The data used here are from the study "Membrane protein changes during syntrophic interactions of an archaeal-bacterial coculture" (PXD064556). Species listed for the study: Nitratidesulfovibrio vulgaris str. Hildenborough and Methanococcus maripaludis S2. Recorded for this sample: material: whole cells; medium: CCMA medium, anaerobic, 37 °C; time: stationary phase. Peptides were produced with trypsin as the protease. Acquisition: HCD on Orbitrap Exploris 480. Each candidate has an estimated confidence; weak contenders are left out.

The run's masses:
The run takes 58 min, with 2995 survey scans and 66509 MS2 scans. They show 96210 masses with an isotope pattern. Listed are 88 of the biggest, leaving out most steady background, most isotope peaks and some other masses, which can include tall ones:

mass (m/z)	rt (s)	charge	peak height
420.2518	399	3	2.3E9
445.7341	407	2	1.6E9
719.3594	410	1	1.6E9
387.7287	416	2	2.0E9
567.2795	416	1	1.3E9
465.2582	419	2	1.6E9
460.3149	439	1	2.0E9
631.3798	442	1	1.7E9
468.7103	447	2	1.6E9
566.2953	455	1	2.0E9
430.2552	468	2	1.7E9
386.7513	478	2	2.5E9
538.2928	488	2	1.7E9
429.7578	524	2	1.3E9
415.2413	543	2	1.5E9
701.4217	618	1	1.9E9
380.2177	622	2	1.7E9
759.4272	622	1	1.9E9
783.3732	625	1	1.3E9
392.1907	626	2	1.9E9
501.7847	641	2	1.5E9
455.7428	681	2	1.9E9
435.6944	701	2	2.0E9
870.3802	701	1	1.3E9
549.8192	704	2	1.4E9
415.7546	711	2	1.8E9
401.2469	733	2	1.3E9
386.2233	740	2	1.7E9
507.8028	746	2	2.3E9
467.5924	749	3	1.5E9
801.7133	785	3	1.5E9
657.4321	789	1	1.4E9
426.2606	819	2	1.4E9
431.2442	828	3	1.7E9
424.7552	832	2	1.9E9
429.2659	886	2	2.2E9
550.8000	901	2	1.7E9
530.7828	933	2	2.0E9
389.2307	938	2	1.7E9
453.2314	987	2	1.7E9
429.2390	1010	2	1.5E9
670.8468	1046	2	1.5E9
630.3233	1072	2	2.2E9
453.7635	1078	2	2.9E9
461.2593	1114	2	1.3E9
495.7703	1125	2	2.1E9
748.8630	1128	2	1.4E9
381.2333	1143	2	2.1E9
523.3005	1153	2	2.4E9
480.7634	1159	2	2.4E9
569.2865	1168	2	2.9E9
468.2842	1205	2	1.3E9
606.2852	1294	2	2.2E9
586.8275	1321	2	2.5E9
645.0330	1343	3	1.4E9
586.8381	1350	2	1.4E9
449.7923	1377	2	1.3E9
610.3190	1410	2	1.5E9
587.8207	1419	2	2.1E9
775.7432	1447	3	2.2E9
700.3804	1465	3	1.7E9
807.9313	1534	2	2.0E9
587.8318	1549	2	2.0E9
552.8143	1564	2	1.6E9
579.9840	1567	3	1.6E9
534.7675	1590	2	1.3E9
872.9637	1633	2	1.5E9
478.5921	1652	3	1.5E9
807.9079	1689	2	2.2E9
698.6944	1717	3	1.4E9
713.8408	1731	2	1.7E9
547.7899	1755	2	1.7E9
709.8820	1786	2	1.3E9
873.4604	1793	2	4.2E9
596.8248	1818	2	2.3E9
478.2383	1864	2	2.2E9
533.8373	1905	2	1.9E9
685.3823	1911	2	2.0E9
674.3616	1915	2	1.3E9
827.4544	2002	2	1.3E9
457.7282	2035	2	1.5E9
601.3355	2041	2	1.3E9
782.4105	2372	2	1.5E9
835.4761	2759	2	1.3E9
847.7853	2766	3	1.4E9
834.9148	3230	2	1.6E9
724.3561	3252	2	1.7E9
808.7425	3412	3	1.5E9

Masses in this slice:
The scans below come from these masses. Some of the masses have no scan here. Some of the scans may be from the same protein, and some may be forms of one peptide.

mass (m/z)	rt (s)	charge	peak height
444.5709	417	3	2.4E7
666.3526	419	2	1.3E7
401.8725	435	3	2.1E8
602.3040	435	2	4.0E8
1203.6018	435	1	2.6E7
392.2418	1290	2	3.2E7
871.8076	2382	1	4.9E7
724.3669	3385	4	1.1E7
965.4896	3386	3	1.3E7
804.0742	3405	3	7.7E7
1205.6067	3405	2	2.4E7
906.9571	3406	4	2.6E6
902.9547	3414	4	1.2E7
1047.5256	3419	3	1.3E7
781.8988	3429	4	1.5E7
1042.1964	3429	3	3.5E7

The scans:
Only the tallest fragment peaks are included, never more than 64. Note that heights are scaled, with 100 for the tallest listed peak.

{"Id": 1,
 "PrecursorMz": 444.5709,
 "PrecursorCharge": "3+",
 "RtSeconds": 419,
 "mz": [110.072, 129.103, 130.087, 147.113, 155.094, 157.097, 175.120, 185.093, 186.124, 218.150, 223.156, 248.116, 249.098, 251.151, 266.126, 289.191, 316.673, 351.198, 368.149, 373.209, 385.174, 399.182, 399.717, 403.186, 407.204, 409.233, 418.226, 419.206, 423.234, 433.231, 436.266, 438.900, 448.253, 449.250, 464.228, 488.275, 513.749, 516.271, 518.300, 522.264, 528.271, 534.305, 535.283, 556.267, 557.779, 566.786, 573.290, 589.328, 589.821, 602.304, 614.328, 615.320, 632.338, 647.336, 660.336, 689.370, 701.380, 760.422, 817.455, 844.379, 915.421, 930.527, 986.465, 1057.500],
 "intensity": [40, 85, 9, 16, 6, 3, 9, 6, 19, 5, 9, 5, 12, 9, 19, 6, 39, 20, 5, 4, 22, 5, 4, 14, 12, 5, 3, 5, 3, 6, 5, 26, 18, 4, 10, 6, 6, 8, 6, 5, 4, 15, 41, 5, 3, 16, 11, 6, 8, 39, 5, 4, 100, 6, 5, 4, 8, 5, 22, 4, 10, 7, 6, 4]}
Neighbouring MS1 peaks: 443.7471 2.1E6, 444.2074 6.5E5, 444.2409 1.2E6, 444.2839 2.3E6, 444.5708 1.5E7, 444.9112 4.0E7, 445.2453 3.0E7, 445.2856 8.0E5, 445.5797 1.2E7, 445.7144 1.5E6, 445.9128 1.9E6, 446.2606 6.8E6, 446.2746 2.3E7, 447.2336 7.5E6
Peptide candidates:
- KAGAERVSEDAAK	90%
Matched peaks: y(1)-H2O at 129.103 | y(1)-NH3 at 130.087 | y(1) at 147.113 | y(2) at 218.150 | y(3) at 289.191 | parent-NH3 3+ at 438.900 | b(10)-NH3 2+ at 513.749 | b(10) 2+ at 522.264 | b(11) 2+ at 557.779 | y(11) 2+ at 566.786 | y(12) 2+ at 602.304

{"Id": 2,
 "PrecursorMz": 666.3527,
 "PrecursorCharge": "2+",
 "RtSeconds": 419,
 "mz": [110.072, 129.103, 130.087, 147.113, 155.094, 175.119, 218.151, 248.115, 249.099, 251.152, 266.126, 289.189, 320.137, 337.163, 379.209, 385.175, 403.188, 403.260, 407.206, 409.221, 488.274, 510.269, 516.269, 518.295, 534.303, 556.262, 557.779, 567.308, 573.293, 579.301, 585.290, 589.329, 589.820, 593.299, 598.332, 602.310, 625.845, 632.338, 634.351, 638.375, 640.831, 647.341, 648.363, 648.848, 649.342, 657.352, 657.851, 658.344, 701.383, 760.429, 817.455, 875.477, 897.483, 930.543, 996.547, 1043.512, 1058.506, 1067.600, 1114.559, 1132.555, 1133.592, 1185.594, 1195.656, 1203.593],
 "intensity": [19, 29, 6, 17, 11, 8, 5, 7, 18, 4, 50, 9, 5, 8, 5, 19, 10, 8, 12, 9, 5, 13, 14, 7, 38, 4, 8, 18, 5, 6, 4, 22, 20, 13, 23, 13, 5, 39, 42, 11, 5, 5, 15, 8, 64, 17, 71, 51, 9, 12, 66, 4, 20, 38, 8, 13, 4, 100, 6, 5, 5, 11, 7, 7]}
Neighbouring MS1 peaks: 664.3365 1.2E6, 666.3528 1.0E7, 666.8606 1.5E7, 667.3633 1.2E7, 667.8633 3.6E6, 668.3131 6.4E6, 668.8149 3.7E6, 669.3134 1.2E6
The same neutral mass as scan 1, at another charge and at about the same time. Shared peaks include scan 1's b(11) 2+, y(1), y(2), y(3) and y(12) 2+.
Peptide candidates:
- KAGAERVSEDAAK	90%
Matched peaks: y(1)-H2O at 129.103 | y(1)-NH3 at 130.087 | y(1) at 147.113 | y(2) at 218.151 | y(3) at 289.189 | b(11) 2+ at 557.779 | b(12) 2+ at 593.299 | y(12) 2+ at 602.310 | parent-H2O 2+ at 657.352 | b(10) at 1043.512 | y(10)-NH3 at 1058.506 | b(11) at 1114.559 | y(11) at 1132.555 | b(12) at 1185.594 | y(12) at 1203.593

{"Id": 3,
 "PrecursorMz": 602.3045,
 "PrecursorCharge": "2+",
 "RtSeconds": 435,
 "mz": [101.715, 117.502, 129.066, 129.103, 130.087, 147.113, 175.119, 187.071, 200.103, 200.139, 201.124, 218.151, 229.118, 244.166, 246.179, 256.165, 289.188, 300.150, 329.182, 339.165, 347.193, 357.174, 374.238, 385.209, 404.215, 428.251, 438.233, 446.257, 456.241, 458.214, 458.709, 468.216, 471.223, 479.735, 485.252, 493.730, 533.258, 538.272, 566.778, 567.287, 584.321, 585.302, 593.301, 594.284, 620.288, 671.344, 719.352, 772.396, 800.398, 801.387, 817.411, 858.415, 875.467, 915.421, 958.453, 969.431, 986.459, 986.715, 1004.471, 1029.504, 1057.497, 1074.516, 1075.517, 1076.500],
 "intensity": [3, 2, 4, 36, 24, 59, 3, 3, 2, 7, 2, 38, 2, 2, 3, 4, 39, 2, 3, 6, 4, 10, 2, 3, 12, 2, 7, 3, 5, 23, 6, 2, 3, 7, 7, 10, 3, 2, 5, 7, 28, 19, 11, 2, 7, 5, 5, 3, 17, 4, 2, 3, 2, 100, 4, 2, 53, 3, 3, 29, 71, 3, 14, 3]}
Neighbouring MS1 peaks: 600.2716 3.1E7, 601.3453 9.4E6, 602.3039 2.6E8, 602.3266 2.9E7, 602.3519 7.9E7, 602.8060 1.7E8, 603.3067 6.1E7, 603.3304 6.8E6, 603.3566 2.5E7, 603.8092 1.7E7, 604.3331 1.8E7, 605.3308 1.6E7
Against scan 2, this peptide measures about 128.10 Da lighter. Shared peaks include that scan's y(1), y(2) and y(3). Moved by the same mass, divided by the ion's charge: scan 2's b(10) to 915.421 (b(9) here), b(11) to 986.459 (b(10) here), b(11) 2+ to 493.730 (b(10) 2+ here), b(12) to 1057.497 (b(11) here), y(12) to 1075.517 (y(10) here).
Peptide candidates:
- AGAERVSEDAAK	99%
Matched peaks: b(2) at 129.066 | y(1)-H2O at 129.103 | y(1)-NH3 at 130.087 | y(1) at 147.113 | int DA at 187.071 | b(3) at 200.103 | y(2)-H2O at 200.139 | y(2)-NH3 at 201.124 | y(2) at 218.151 | y(3) at 289.188 | y(4) at 404.215 | y(8) 2+ at 438.233 | b(9) 2+ at 458.214 | b(5)-NH3 at 468.216 | b(5) at 485.252 | b(10) 2+ at 493.730 | y(5) at 533.258 | y(10) 2+ at 538.272 | y(11) 2+ at 566.778 | b(6)-NH3 at 567.287 | b(6) at 584.321 | parent-H2O 2+ at 593.301 | y(6) at 620.288 | b(7) at 671.344 | y(7) at 719.352 | a(8) at 772.396 | b(8) at 800.398 | y(8)-NH3 at 858.415 | y(8) at 875.467 | b(9) at 915.421 | b(10)-NH3 at 969.431 | b(10) at 986.459 | a(11) at 1029.504 | b(11) at 1057.497 | y(10) at 1075.517

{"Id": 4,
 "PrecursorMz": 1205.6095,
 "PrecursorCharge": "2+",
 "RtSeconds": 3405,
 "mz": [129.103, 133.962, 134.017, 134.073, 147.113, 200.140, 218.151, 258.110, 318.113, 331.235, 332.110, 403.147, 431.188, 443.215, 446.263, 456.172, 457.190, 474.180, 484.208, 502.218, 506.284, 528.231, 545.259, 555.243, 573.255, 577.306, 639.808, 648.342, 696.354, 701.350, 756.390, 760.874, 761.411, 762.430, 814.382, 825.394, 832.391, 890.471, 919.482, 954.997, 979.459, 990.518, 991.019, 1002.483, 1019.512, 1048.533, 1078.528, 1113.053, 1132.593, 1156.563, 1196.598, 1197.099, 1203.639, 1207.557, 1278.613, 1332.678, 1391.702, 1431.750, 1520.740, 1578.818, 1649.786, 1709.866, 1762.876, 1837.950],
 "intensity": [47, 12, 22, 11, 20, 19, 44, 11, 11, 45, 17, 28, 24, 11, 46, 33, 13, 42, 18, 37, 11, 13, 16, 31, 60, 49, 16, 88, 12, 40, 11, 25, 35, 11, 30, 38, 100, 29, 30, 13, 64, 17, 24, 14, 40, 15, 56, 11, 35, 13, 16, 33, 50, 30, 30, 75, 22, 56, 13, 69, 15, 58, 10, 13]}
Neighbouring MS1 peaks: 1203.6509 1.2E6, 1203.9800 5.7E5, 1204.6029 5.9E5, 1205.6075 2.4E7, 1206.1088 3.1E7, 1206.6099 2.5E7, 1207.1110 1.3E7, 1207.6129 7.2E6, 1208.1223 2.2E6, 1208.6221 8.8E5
Peptide candidates:
- VSEDAAKMFVEALEEIAMDIAK	99%
Matched peaks: y(1)-H2O at 129.103 | y(1) at 147.113 | y(2)-H2O at 200.140 | y(2) at 218.151 | int DAA at 258.110 | int AMD at 318.113 | y(3) at 331.235 | int SED at 332.110 | int SEDA at 403.147 | int EALE at 443.215 | y(4) at 446.263 | b(5)-H2O at 484.208 | b(5) at 502.218 | int KMFV at 506.284 | a(6) at 545.259 | b(6)-H2O at 555.243 | b(6) at 573.255 | y(5) at 577.306 | b(12) 2+ at 639.808 | y(6) at 648.342 | b(13) 2+ at 696.354 | b(7) at 701.350 | b(14) 2+ at 760.874 | b(8)-H2O at 814.382 | b(15) 2+ at 825.394 | b(8) at 832.391 | y(8) at 890.471 | y(16) 2+ at 919.482 | y(17) 2+ at 954.997 | b(9) at 979.459 | y(18) 2+ at 990.518 | y(18) 2+ 13C at 991.019 | y(9)-NH3 at 1002.483 | y(9) at 1019.512 | b(10) at 1078.528 | y(10) at 1132.593 | parent-H2O 2+ at 1196.598 | parent-NH3 2+ at 1197.099 | y(11) at 1203.639 | b(12) at 1278.613 | y(12) at 1332.678 | b(13) at 1391.702 | y(13) at 1431.750 | b(14) at 1520.740 | y(14) at 1578.818 | b(15) at 1649.786 | y(15) at 1709.866 | b(16) at 1762.876 | y(16) at 1837.950

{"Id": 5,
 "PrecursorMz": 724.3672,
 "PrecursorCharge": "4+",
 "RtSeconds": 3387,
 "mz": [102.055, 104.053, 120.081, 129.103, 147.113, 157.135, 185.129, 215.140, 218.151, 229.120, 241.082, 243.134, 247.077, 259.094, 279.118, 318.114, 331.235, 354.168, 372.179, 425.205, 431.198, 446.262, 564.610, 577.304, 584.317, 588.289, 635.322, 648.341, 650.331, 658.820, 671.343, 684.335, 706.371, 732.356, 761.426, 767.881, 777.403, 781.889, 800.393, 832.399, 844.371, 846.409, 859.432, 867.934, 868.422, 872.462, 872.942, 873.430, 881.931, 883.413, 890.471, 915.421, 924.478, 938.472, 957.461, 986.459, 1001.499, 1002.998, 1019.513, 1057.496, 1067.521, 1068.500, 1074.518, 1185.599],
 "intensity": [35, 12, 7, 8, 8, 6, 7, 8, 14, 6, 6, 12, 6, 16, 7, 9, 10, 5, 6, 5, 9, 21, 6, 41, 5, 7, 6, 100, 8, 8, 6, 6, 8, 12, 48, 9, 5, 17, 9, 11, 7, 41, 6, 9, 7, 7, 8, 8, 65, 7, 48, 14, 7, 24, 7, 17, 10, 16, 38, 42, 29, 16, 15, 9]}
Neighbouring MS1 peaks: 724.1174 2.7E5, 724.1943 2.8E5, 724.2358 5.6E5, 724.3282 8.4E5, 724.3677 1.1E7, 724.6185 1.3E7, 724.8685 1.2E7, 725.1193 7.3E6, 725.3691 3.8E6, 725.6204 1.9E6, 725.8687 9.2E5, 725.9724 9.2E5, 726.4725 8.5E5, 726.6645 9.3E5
Against scan 4, the neutral mass is about 484.24 Da heavier. The peaks in common include scan 4's y(1), y(2), y(3), y(4), y(5), y(6), y(8) and y(9). Moved by the same mass, divided by the ion's charge: scan 4's b(5) to 986.459 (b(10) here), b(6) to 1057.496 (b(11) here), b(7) to 1185.599 (b(12) here), b(12) 2+ to 881.931 (b(17) 2+ here), b(13) 2+ to 938.472 (b(18) 2+ here).
Peptide candidates:
- AGAERVSEDAAKMFVEALEEIAMDIAK	99%
Matched peaks: immonium E at 102.055 | immonium M at 104.053 | immonium F at 120.081 | y(1)-H2O at 129.103 | y(1) at 147.113 | int AL-CO at 157.135 | int AL at 185.129 | int LE-CO at 215.140 | y(2) at 218.151 | int VE at 229.120 | int EE-H2O at 241.082 | int LE at 243.134 | int MD at 247.077 | int EE at 259.094 | int MF at 279.118 | int AMD at 318.114 | y(3) at 331.235 | int LEE-H2O at 354.168 | int LEE at 372.179 | int IAMD at 431.198 | y(4) at 446.262 | b(16) 3+ at 564.610 | y(5) at 577.304 | b(6) at 584.317 | b(17) 3+ at 588.289 | y(6) at 648.341 | b(13) 2+ at 658.820 | b(14) 2+ at 732.356 | y(7) at 761.426 | b(15) 2+ at 781.889 | b(8) at 800.393 | b(16) 2+ at 846.409 | y(8)-H2O at 872.462 | b(17) 2+ at 881.931 | y(8) at 890.471 | b(9) at 915.421 | b(18) 2+ at 938.472 | b(10) at 986.459 | y(9)-H2O at 1001.499 | b(19) 2+ at 1002.998 | y(9) at 1019.513 | b(11) at 1057.496 | b(20) 2+ at 1067.521 | b(12) at 1185.599

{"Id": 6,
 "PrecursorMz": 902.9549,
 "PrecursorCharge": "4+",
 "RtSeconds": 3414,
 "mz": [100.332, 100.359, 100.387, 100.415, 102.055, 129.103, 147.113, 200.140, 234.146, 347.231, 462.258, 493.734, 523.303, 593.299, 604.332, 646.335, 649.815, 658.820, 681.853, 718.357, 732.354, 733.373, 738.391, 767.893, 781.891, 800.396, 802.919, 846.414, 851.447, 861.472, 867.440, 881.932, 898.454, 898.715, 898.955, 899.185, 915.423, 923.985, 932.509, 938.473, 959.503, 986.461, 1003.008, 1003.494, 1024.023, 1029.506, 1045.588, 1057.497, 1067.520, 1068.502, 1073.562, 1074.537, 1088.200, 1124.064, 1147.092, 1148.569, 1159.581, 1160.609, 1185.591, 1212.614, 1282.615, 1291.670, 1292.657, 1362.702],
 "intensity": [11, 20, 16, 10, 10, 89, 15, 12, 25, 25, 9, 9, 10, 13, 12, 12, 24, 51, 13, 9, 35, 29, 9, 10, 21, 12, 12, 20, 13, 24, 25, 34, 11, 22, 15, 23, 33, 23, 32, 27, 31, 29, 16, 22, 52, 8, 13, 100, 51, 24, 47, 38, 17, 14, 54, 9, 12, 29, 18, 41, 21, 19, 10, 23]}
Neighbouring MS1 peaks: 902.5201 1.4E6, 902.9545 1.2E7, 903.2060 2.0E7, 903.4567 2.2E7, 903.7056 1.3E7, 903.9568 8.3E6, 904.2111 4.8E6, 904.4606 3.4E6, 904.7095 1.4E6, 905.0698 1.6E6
Compared with scan 5, the neutral mass is about 714.35 Da heavier. Shared peaks include scan 5's b(13) 2+, b(14) 2+, b(15) 2+, b(16) 2+, b(17) 2+, b(18) 2+, b(20) 2+ and y(1). Shifted by that mass: that scan's y(2) to 932.509 (y(9) here), y(3) to 1045.588 (y(10) here), y(5) to 1291.670 (y(12) here), y(6) to 1362.702 (y(13) here).
Peptide candidates:
- AGAERVSEDAAKMFVEALEEIAMDIAKEAADLSK	99%
Matched peaks: immonium E at 102.055 | y(1)-H2O at 129.103 | y(1) at 147.113 | int AK at 200.140 | y(2) at 234.146 | y(3) at 347.231 | y(4) at 462.258 | b(10) 2+ at 493.734 | y(10) 2+ at 523.303 | b(12) 2+ at 593.299 | y(6) at 604.332 | y(12) 2+ at 646.335 | b(13)-H2O 2+ at 649.815 | b(13) 2+ at 658.820 | y(13) 2+ at 681.853 | b(14) 2+ at 732.354 | y(7) at 733.373 | y(14) 2+ at 738.391 | b(15) 2+ at 781.891 | b(8) at 800.396 | y(15) 2+ at 802.919 | b(16) 2+ at 846.414 | y(23) 3+ at 851.447 | y(8) at 861.472 | y(16) 2+ at 867.440 | b(17) 2+ at 881.932 | parent-H2O 4+ at 898.454 | b(9) at 915.423 | y(17) 2+ at 923.985 | y(9) at 932.509 | b(18) 2+ at 938.473 | y(18) 2+ at 959.503 | b(10) at 986.461 | y(19) 2+ at 1024.023 | a(11) at 1029.506 | y(10) at 1045.588 | b(11) at 1057.497 | b(20) 2+ at 1067.520 | y(20) 2+ at 1073.562 | b(31) 3+ at 1088.200 | b(21) 2+ at 1124.064 | y(21) 2+ at 1147.092 | b(22) 2+ at 1159.581 | b(12) at 1185.591 | y(22) 2+ at 1212.614 | b(24) 2+ at 1282.615 | y(12) at 1291.670 | y(13) at 1362.702

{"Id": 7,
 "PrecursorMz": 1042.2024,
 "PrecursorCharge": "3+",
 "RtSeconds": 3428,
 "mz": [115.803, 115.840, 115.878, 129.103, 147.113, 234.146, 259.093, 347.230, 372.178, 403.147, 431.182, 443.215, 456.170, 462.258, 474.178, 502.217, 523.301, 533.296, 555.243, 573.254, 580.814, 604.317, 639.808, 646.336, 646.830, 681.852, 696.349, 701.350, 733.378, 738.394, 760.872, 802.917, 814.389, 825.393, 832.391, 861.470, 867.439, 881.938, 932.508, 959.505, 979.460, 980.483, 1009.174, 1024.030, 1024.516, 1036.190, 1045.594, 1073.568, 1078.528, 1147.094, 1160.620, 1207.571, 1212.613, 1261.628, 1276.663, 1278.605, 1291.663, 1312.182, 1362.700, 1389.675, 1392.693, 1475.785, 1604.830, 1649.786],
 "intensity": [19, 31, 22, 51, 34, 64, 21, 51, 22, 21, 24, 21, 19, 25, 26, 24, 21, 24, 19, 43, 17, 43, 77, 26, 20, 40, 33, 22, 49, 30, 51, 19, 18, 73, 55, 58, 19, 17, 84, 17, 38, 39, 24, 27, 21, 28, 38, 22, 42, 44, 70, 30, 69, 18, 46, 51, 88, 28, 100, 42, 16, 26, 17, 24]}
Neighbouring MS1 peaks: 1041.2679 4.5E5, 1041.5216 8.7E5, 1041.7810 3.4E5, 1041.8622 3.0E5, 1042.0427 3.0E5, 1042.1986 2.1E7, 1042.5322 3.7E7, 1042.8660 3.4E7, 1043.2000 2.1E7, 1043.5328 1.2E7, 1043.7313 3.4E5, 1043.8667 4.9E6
Against scan 6, the neutral mass is about 484.21 Da lighter. The peaks in common include that scan's y(13) 2+, y(14) 2+, y(15) 2+, y(16) 2+, y(18) 2+, y(19) 2+, y(21) 2+ and y(22) 2+.
Peptide candidates:
- VSEDAAKMFVEALEEIAMDIAKEAADLSK	90%
Matched peaks: y(1)-H2O at 129.103 | y(1) at 147.113 | y(2) at 234.146 | int EE at 259.093 | y(3) at 347.230 | int LEE at 372.178 | int SEDA at 403.147 | b(4) at 431.182 | int EALE at 443.215 | y(4) at 462.258 | b(5) at 502.217 | y(10) 2+ at 523.301 | y(5) at 533.296 | b(6)-H2O at 555.243 | b(6) at 573.254 | y(11) 2+ at 580.814 | b(12) 2+ at 639.808 | y(12) 2+ at 646.336 | y(13) 2+ at 681.852 | b(13) 2+ at 696.349 | b(7) at 701.350 | y(7) at 733.378 | y(14) 2+ at 738.394 | b(14) 2+ at 760.872 | y(15) 2+ at 802.917 | b(15) 2+ at 825.393 | b(8) at 832.391 | y(8) at 861.470 | y(16) 2+ at 867.439 | b(16) 2+ at 881.938 | y(9) at 932.508 | y(18) 2+ at 959.505 | b(9) at 979.460 | y(28) 3+ at 1009.174 | y(19) 2+ at 1024.030 | parent-H2O 3+ at 1036.190 | y(10) at 1045.594 | b(10) at 1078.528 | y(21) 2+ at 1147.094 | y(11) at 1160.620 | b(11) at 1207.571 | y(22) 2+ at 1212.613 | y(23) 2+ at 1276.663 | b(12) at 1278.605 | y(12) at 1291.663 | y(24) 2+ at 1312.182 | y(13) at 1362.700 | b(26) 2+ at 1389.675 | y(14) at 1475.785 | y(15) at 1604.830 | b(15) at 1649.786

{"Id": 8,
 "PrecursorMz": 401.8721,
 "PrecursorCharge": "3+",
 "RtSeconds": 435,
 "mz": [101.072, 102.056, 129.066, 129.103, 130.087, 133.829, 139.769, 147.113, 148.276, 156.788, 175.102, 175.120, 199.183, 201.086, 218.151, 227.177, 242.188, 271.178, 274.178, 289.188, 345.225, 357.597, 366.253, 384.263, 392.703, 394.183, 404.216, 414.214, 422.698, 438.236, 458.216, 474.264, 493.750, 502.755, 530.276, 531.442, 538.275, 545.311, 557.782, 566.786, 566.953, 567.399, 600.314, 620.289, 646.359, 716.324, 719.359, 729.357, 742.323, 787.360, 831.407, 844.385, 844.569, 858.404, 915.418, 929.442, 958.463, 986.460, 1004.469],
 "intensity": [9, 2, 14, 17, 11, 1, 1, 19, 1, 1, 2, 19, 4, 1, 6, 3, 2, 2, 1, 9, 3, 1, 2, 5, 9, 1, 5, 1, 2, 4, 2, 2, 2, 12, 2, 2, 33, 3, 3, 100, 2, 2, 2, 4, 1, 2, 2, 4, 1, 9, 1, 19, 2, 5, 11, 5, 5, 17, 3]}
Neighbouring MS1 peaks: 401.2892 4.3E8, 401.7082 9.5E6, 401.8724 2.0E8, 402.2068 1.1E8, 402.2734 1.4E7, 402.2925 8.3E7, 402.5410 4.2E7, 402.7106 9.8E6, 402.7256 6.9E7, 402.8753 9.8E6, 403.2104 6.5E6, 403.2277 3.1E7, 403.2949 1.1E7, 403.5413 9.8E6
The same neutral mass as scan 3, at another charge and at about the same time. The peaks in common include scan 3's y(2), y(3), y(4), y(6), y(7), y(8) 2+, y(10) 2+ and y(11) 2+.
Peptide candidates:
- AGAERVSEDAAK	99%
Matched peaks: a(2) at 101.072 | immonium E at 102.056 | b(2) at 129.066 | y(1)-H2O at 129.103 | y(1)-NH3 at 130.087 | y(1) at 147.113 | int AE at 201.086 | y(2) at 218.151 | y(3)-H2O at 271.178 | y(3) at 289.188 | y(4) at 404.216 | int GAER at 414.214 | y(8) 2+ at 438.236 | b(9) 2+ at 458.216 | y(9)-H2O 2+ at 493.750 | y(9) 2+ at 502.755 | y(10) 2+ at 538.275 | y(11)-H2O 2+ at 557.782 | y(11) 2+ at 566.786 | y(6) at 620.289 | y(7) at 719.359 | b(9) at 915.418 | a(10) at 958.463 | b(10) at 986.460

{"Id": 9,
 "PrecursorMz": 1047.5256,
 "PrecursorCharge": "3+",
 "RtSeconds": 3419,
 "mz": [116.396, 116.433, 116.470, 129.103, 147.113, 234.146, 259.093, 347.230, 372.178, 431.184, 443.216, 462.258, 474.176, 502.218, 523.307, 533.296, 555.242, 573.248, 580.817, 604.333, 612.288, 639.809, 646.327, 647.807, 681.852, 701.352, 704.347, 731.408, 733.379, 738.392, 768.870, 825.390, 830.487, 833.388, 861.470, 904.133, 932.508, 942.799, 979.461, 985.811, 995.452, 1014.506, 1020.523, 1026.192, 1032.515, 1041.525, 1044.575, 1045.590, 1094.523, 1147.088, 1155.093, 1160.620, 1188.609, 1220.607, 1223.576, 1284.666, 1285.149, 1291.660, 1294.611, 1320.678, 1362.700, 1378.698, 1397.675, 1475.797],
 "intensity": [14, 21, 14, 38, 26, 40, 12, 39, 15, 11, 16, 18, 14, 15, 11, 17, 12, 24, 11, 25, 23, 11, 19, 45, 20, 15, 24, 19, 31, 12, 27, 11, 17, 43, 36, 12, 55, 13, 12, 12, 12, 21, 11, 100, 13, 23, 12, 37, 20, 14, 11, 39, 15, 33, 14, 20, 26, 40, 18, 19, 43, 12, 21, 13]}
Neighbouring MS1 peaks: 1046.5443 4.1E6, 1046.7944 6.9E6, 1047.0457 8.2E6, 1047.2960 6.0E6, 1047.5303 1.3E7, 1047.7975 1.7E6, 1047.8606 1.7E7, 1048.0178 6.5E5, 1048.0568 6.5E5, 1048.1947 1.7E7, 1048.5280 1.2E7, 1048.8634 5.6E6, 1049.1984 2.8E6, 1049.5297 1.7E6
Against scan 7, the neutral mass is about 15.97 Da heavier. The peaks in common include scan 7's y(11) 2+, y(12), y(12) 2+, y(13), y(13) 2+, y(14), y(14) 2+ and y(21) 2+. Shifted by that mass, divided by the ion's charge: that scan's b(9) to 995.452, b(12) 2+ to 647.807, b(13) 2+ to 704.347, b(14) 2+ to 768.870, b(15) 2+ to 833.388.
Peptide candidates:
- VSEDAAKM(ox)FVEALEEIAMDIAKEAADLSK	99%
Matched peaks: y(1)-H2O at 129.103 | y(1) at 147.113 | y(2) at 234.146 | int EE at 259.093 | y(3) at 347.230 | int LEE at 372.178 | b(4) at 431.184 | int EALE at 443.216 | y(4) at 462.258 | b(5) at 502.218 | y(10) 2+ at 523.307 | y(5) at 533.296 | b(6)-H2O at 555.242 | b(6) at 573.248 | y(11) 2+ at 580.817 | y(6) at 604.333 | b(11) 2+ at 612.288 | y(12) 2+ at 646.327 | b(12) 2+ at 647.807 | y(13) 2+ at 681.852 | b(7) at 701.352 | b(13) 2+ at 704.347 | y(7) at 733.379 | y(14) 2+ at 738.392 | b(14) 2+ at 768.870 | b(15) 2+ at 833.388 | y(8) at 861.470 | y(9) at 932.508 | b(9) at 995.452 | y(28) 3+ at 1014.506 | parent-CH4SO 3+ at 1026.192 | parent-H2O 3+ at 1041.525 | y(10) at 1045.590 | b(10) at 1094.523 | y(21) 2+ at 1147.088 | y(11) at 1160.620 | y(22)-CH4SO 2+ at 1188.609 | y(22) 2+ at 1220.607 | b(11) at 1223.576 | y(23) 2+ at 1284.666 | y(12) at 1291.660 | b(12) at 1294.611 | y(13) at 1362.700 | b(26) 2+ at 1397.675 | y(14) at 1475.797

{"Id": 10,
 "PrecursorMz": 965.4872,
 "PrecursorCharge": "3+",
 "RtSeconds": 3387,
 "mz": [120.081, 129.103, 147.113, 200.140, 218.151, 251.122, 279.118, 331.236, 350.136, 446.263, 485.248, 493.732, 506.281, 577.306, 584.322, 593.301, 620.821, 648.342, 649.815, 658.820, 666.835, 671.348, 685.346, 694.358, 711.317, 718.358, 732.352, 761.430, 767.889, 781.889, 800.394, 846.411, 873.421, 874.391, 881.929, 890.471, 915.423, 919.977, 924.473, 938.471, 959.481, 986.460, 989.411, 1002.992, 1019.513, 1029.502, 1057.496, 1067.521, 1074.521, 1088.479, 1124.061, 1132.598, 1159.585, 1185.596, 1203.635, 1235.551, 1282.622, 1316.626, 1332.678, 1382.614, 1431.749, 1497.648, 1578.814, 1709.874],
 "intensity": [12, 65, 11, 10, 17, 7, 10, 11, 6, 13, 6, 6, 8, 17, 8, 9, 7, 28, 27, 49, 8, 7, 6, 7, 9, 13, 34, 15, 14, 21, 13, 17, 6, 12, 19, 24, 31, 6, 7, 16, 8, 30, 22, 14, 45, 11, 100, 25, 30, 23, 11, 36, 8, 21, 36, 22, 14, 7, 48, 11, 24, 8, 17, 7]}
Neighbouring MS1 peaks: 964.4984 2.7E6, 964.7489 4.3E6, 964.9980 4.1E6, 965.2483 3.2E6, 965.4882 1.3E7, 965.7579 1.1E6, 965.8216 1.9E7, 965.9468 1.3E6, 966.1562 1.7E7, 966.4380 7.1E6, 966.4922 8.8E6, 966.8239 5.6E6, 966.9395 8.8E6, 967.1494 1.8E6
Same neutral mass as scan 5, in a different charge state and at about the same time. The peaks in common include that scan's y(2), y(3), y(4), y(5), y(6), y(7), y(8) and y(9).
Peptide candidates:
- AGAERVSEDAAKMFVEALEEIAMDIAK	99%
Matched peaks: immonium F at 120.081 | y(1)-H2O at 129.103 | y(1) at 147.113 | y(2)-H2O at 200.140 | y(2) at 218.151 | int MF-CO at 251.122 | int MF at 279.118 | y(3) at 331.236 | y(4) at 446.263 | b(5) at 485.248 | b(10) 2+ at 493.732 | int KMFV at 506.281 | y(5) at 577.306 | b(6) at 584.322 | b(12) 2+ at 593.301 | y(6) at 648.342 | b(13)-H2O 2+ at 649.815 | b(13) 2+ at 658.820 | y(12) 2+ at 666.835 | b(7) at 671.348 | b(14) 2+ at 732.352 | y(7) at 761.430 | b(15) 2+ at 781.889 | b(8) at 800.394 | b(16) 2+ at 846.411 | b(17)-NH3 2+ at 873.421 | b(17) 2+ at 881.929 | y(8) at 890.471 | b(9) at 915.423 | b(18) 2+ at 938.471 | parent-H2O 3+ at 959.481 | b(10) at 986.460 | b(19) 2+ at 1002.992 | y(9) at 1019.513 | a(11) at 1029.502 | b(11) at 1057.496 | b(20) 2+ at 1067.521 | b(21) 2+ at 1124.061 | y(10) at 1132.598 | b(22) 2+ at 1159.585 | b(12) at 1185.596 | y(11) at 1203.635 | b(24) 2+ at 1282.622 | b(13) at 1316.626 | y(12) at 1332.678 | y(13) at 1431.749 | y(14) at 1578.814 | y(15) at 1709.874
Further peaks fit a co-eluting peptide: ISSFDFFVDYSGSMAMK, 2+, precursor 966.44. Ions: y(7) at 711.317 | y(9) at 989.411 | y(10) at 1088.479 | y(11) at 1235.551 | y(12) at 1382.614 | y(13) at 1497.648

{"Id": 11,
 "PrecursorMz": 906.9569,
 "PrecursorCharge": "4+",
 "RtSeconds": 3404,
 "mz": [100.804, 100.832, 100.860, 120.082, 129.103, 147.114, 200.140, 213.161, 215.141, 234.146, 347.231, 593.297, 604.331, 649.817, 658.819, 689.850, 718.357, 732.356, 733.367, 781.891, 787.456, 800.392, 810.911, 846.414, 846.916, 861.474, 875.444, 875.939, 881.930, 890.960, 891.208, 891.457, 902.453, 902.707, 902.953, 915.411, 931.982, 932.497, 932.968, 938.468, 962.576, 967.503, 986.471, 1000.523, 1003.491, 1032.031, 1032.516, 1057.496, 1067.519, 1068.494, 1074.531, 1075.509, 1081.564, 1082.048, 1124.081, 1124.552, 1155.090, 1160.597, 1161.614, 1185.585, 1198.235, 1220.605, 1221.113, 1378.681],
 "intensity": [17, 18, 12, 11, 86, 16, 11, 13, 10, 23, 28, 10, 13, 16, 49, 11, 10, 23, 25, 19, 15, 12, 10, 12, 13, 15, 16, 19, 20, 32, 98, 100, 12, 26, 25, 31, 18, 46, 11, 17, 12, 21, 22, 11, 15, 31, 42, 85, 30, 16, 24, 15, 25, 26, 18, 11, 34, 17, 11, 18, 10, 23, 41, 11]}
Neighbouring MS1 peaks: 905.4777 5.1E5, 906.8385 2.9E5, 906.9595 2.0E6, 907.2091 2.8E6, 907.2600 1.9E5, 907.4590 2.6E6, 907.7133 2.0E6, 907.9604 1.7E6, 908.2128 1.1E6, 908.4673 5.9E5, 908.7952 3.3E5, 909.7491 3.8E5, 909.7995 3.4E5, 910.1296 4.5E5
Relative to scan 6, the neutral mass is about 16.01 Da heavier. Recurring here: that scan's b(20) 2+, y(1), y(2), y(3), y(6), y(7), y(8) and y(9). Shifted by that mass, divided by the ion's charge: that scan's y(13) to 1378.681, y(13) 2+ to 689.850, y(15) 2+ to 810.911, y(16) 2+ to 875.444, y(17) 2+ to 931.982.
Peptide candidates:
- AGAERVSEDAAKMFVEALEEIAM(ox)DIAKEAADLSK	99%
Matched peaks: immonium F at 120.082 | y(1)-H2O at 129.103 | y(1) at 147.114 | int AK at 200.140 | y(2) at 234.146 | y(3) at 347.231 | b(12) 2+ at 593.297 | y(6) at 604.331 | b(13)-H2O 2+ at 649.817 | b(13) 2+ at 658.819 | y(13) 2+ at 689.850 | b(14) 2+ at 732.356 | y(7) at 733.367 | b(15) 2+ at 781.891 | b(8) at 800.392 | y(15) 2+ at 810.911 | b(16) 2+ at 846.414 | b(16) 2+ 13C at 846.916 | y(8) at 861.474 | y(16) 2+ at 875.444 | y(16) 2+ 13C at 875.939 | b(17) 2+ at 881.930 | parent-CH4SO 4+ at 890.960 | parent-CH4SO 4+ 13C at 891.208 | parent-CH4SO 4+ 13C2 at 891.457 | parent-H2O 4+ at 902.453 | parent-NH3 4+ at 902.707 | parent-NH3 4+ 13C at 902.953 | b(9) at 915.411 | y(17) 2+ at 931.982 | y(9) at 932.497 | b(18) 2+ at 938.468 | y(18) 2+ at 967.503 | b(10) at 986.471 | y(19) 2+ at 1032.031 | b(11) at 1057.496 | b(20) 2+ at 1067.519 | y(20) 2+ at 1081.564 | y(21) 2+ at 1155.090 | y(11) at 1160.597 | b(12) at 1185.585 | y(22) 2+ at 1220.605 | y(22) 2+ 13C at 1221.113 | y(13) at 1378.681

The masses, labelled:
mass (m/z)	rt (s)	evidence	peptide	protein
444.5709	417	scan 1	KAGAERVSEDAAK	HMmA
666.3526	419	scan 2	KAGAERVSEDAAK	HMmA
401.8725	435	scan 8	AGAERVSEDAAK	HMmA
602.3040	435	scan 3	AGAERVSEDAAK	HMmA
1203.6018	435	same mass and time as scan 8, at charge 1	AGAERVSEDAAK	HMmA
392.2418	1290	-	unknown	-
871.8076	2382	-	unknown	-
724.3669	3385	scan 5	AGAERVSEDAAKMFVEALEEIAMDIAK	HMmA
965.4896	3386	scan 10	AGAERVSEDAAKMFVEALEEIAMDIAK	HMmA
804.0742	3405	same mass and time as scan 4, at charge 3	VSEDAAKMFVEALEEIAMDIAK	HMmA
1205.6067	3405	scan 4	VSEDAAKMFVEALEEIAMDIAK	HMmA
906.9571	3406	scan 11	AGAERVSEDAAKMFVEALEEIAM(ox)DIAKEAADLSK	HMmA
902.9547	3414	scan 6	AGAERVSEDAAKMFVEALEEIAMDIAKEAADLSK	HMmA
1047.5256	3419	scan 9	VSEDAAKM(ox)FVEALEEIAMDIAKEAADLSK	HMmA
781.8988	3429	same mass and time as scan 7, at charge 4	VSEDAAKMFVEALEEIAMDIAKEAADLSK	HMmA
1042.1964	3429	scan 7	VSEDAAKMFVEALEEIAMDIAKEAADLSK	HMmA

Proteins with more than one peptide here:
- Scans 1, 2, 3, 4, 5, 6, 7, 8, 9, 10 and 11: 6 peptides of Archaeal histone A (HMmA, Q6M085, Methanococcus maripaludis). These scans cover residues 15-49 of its 67 residues.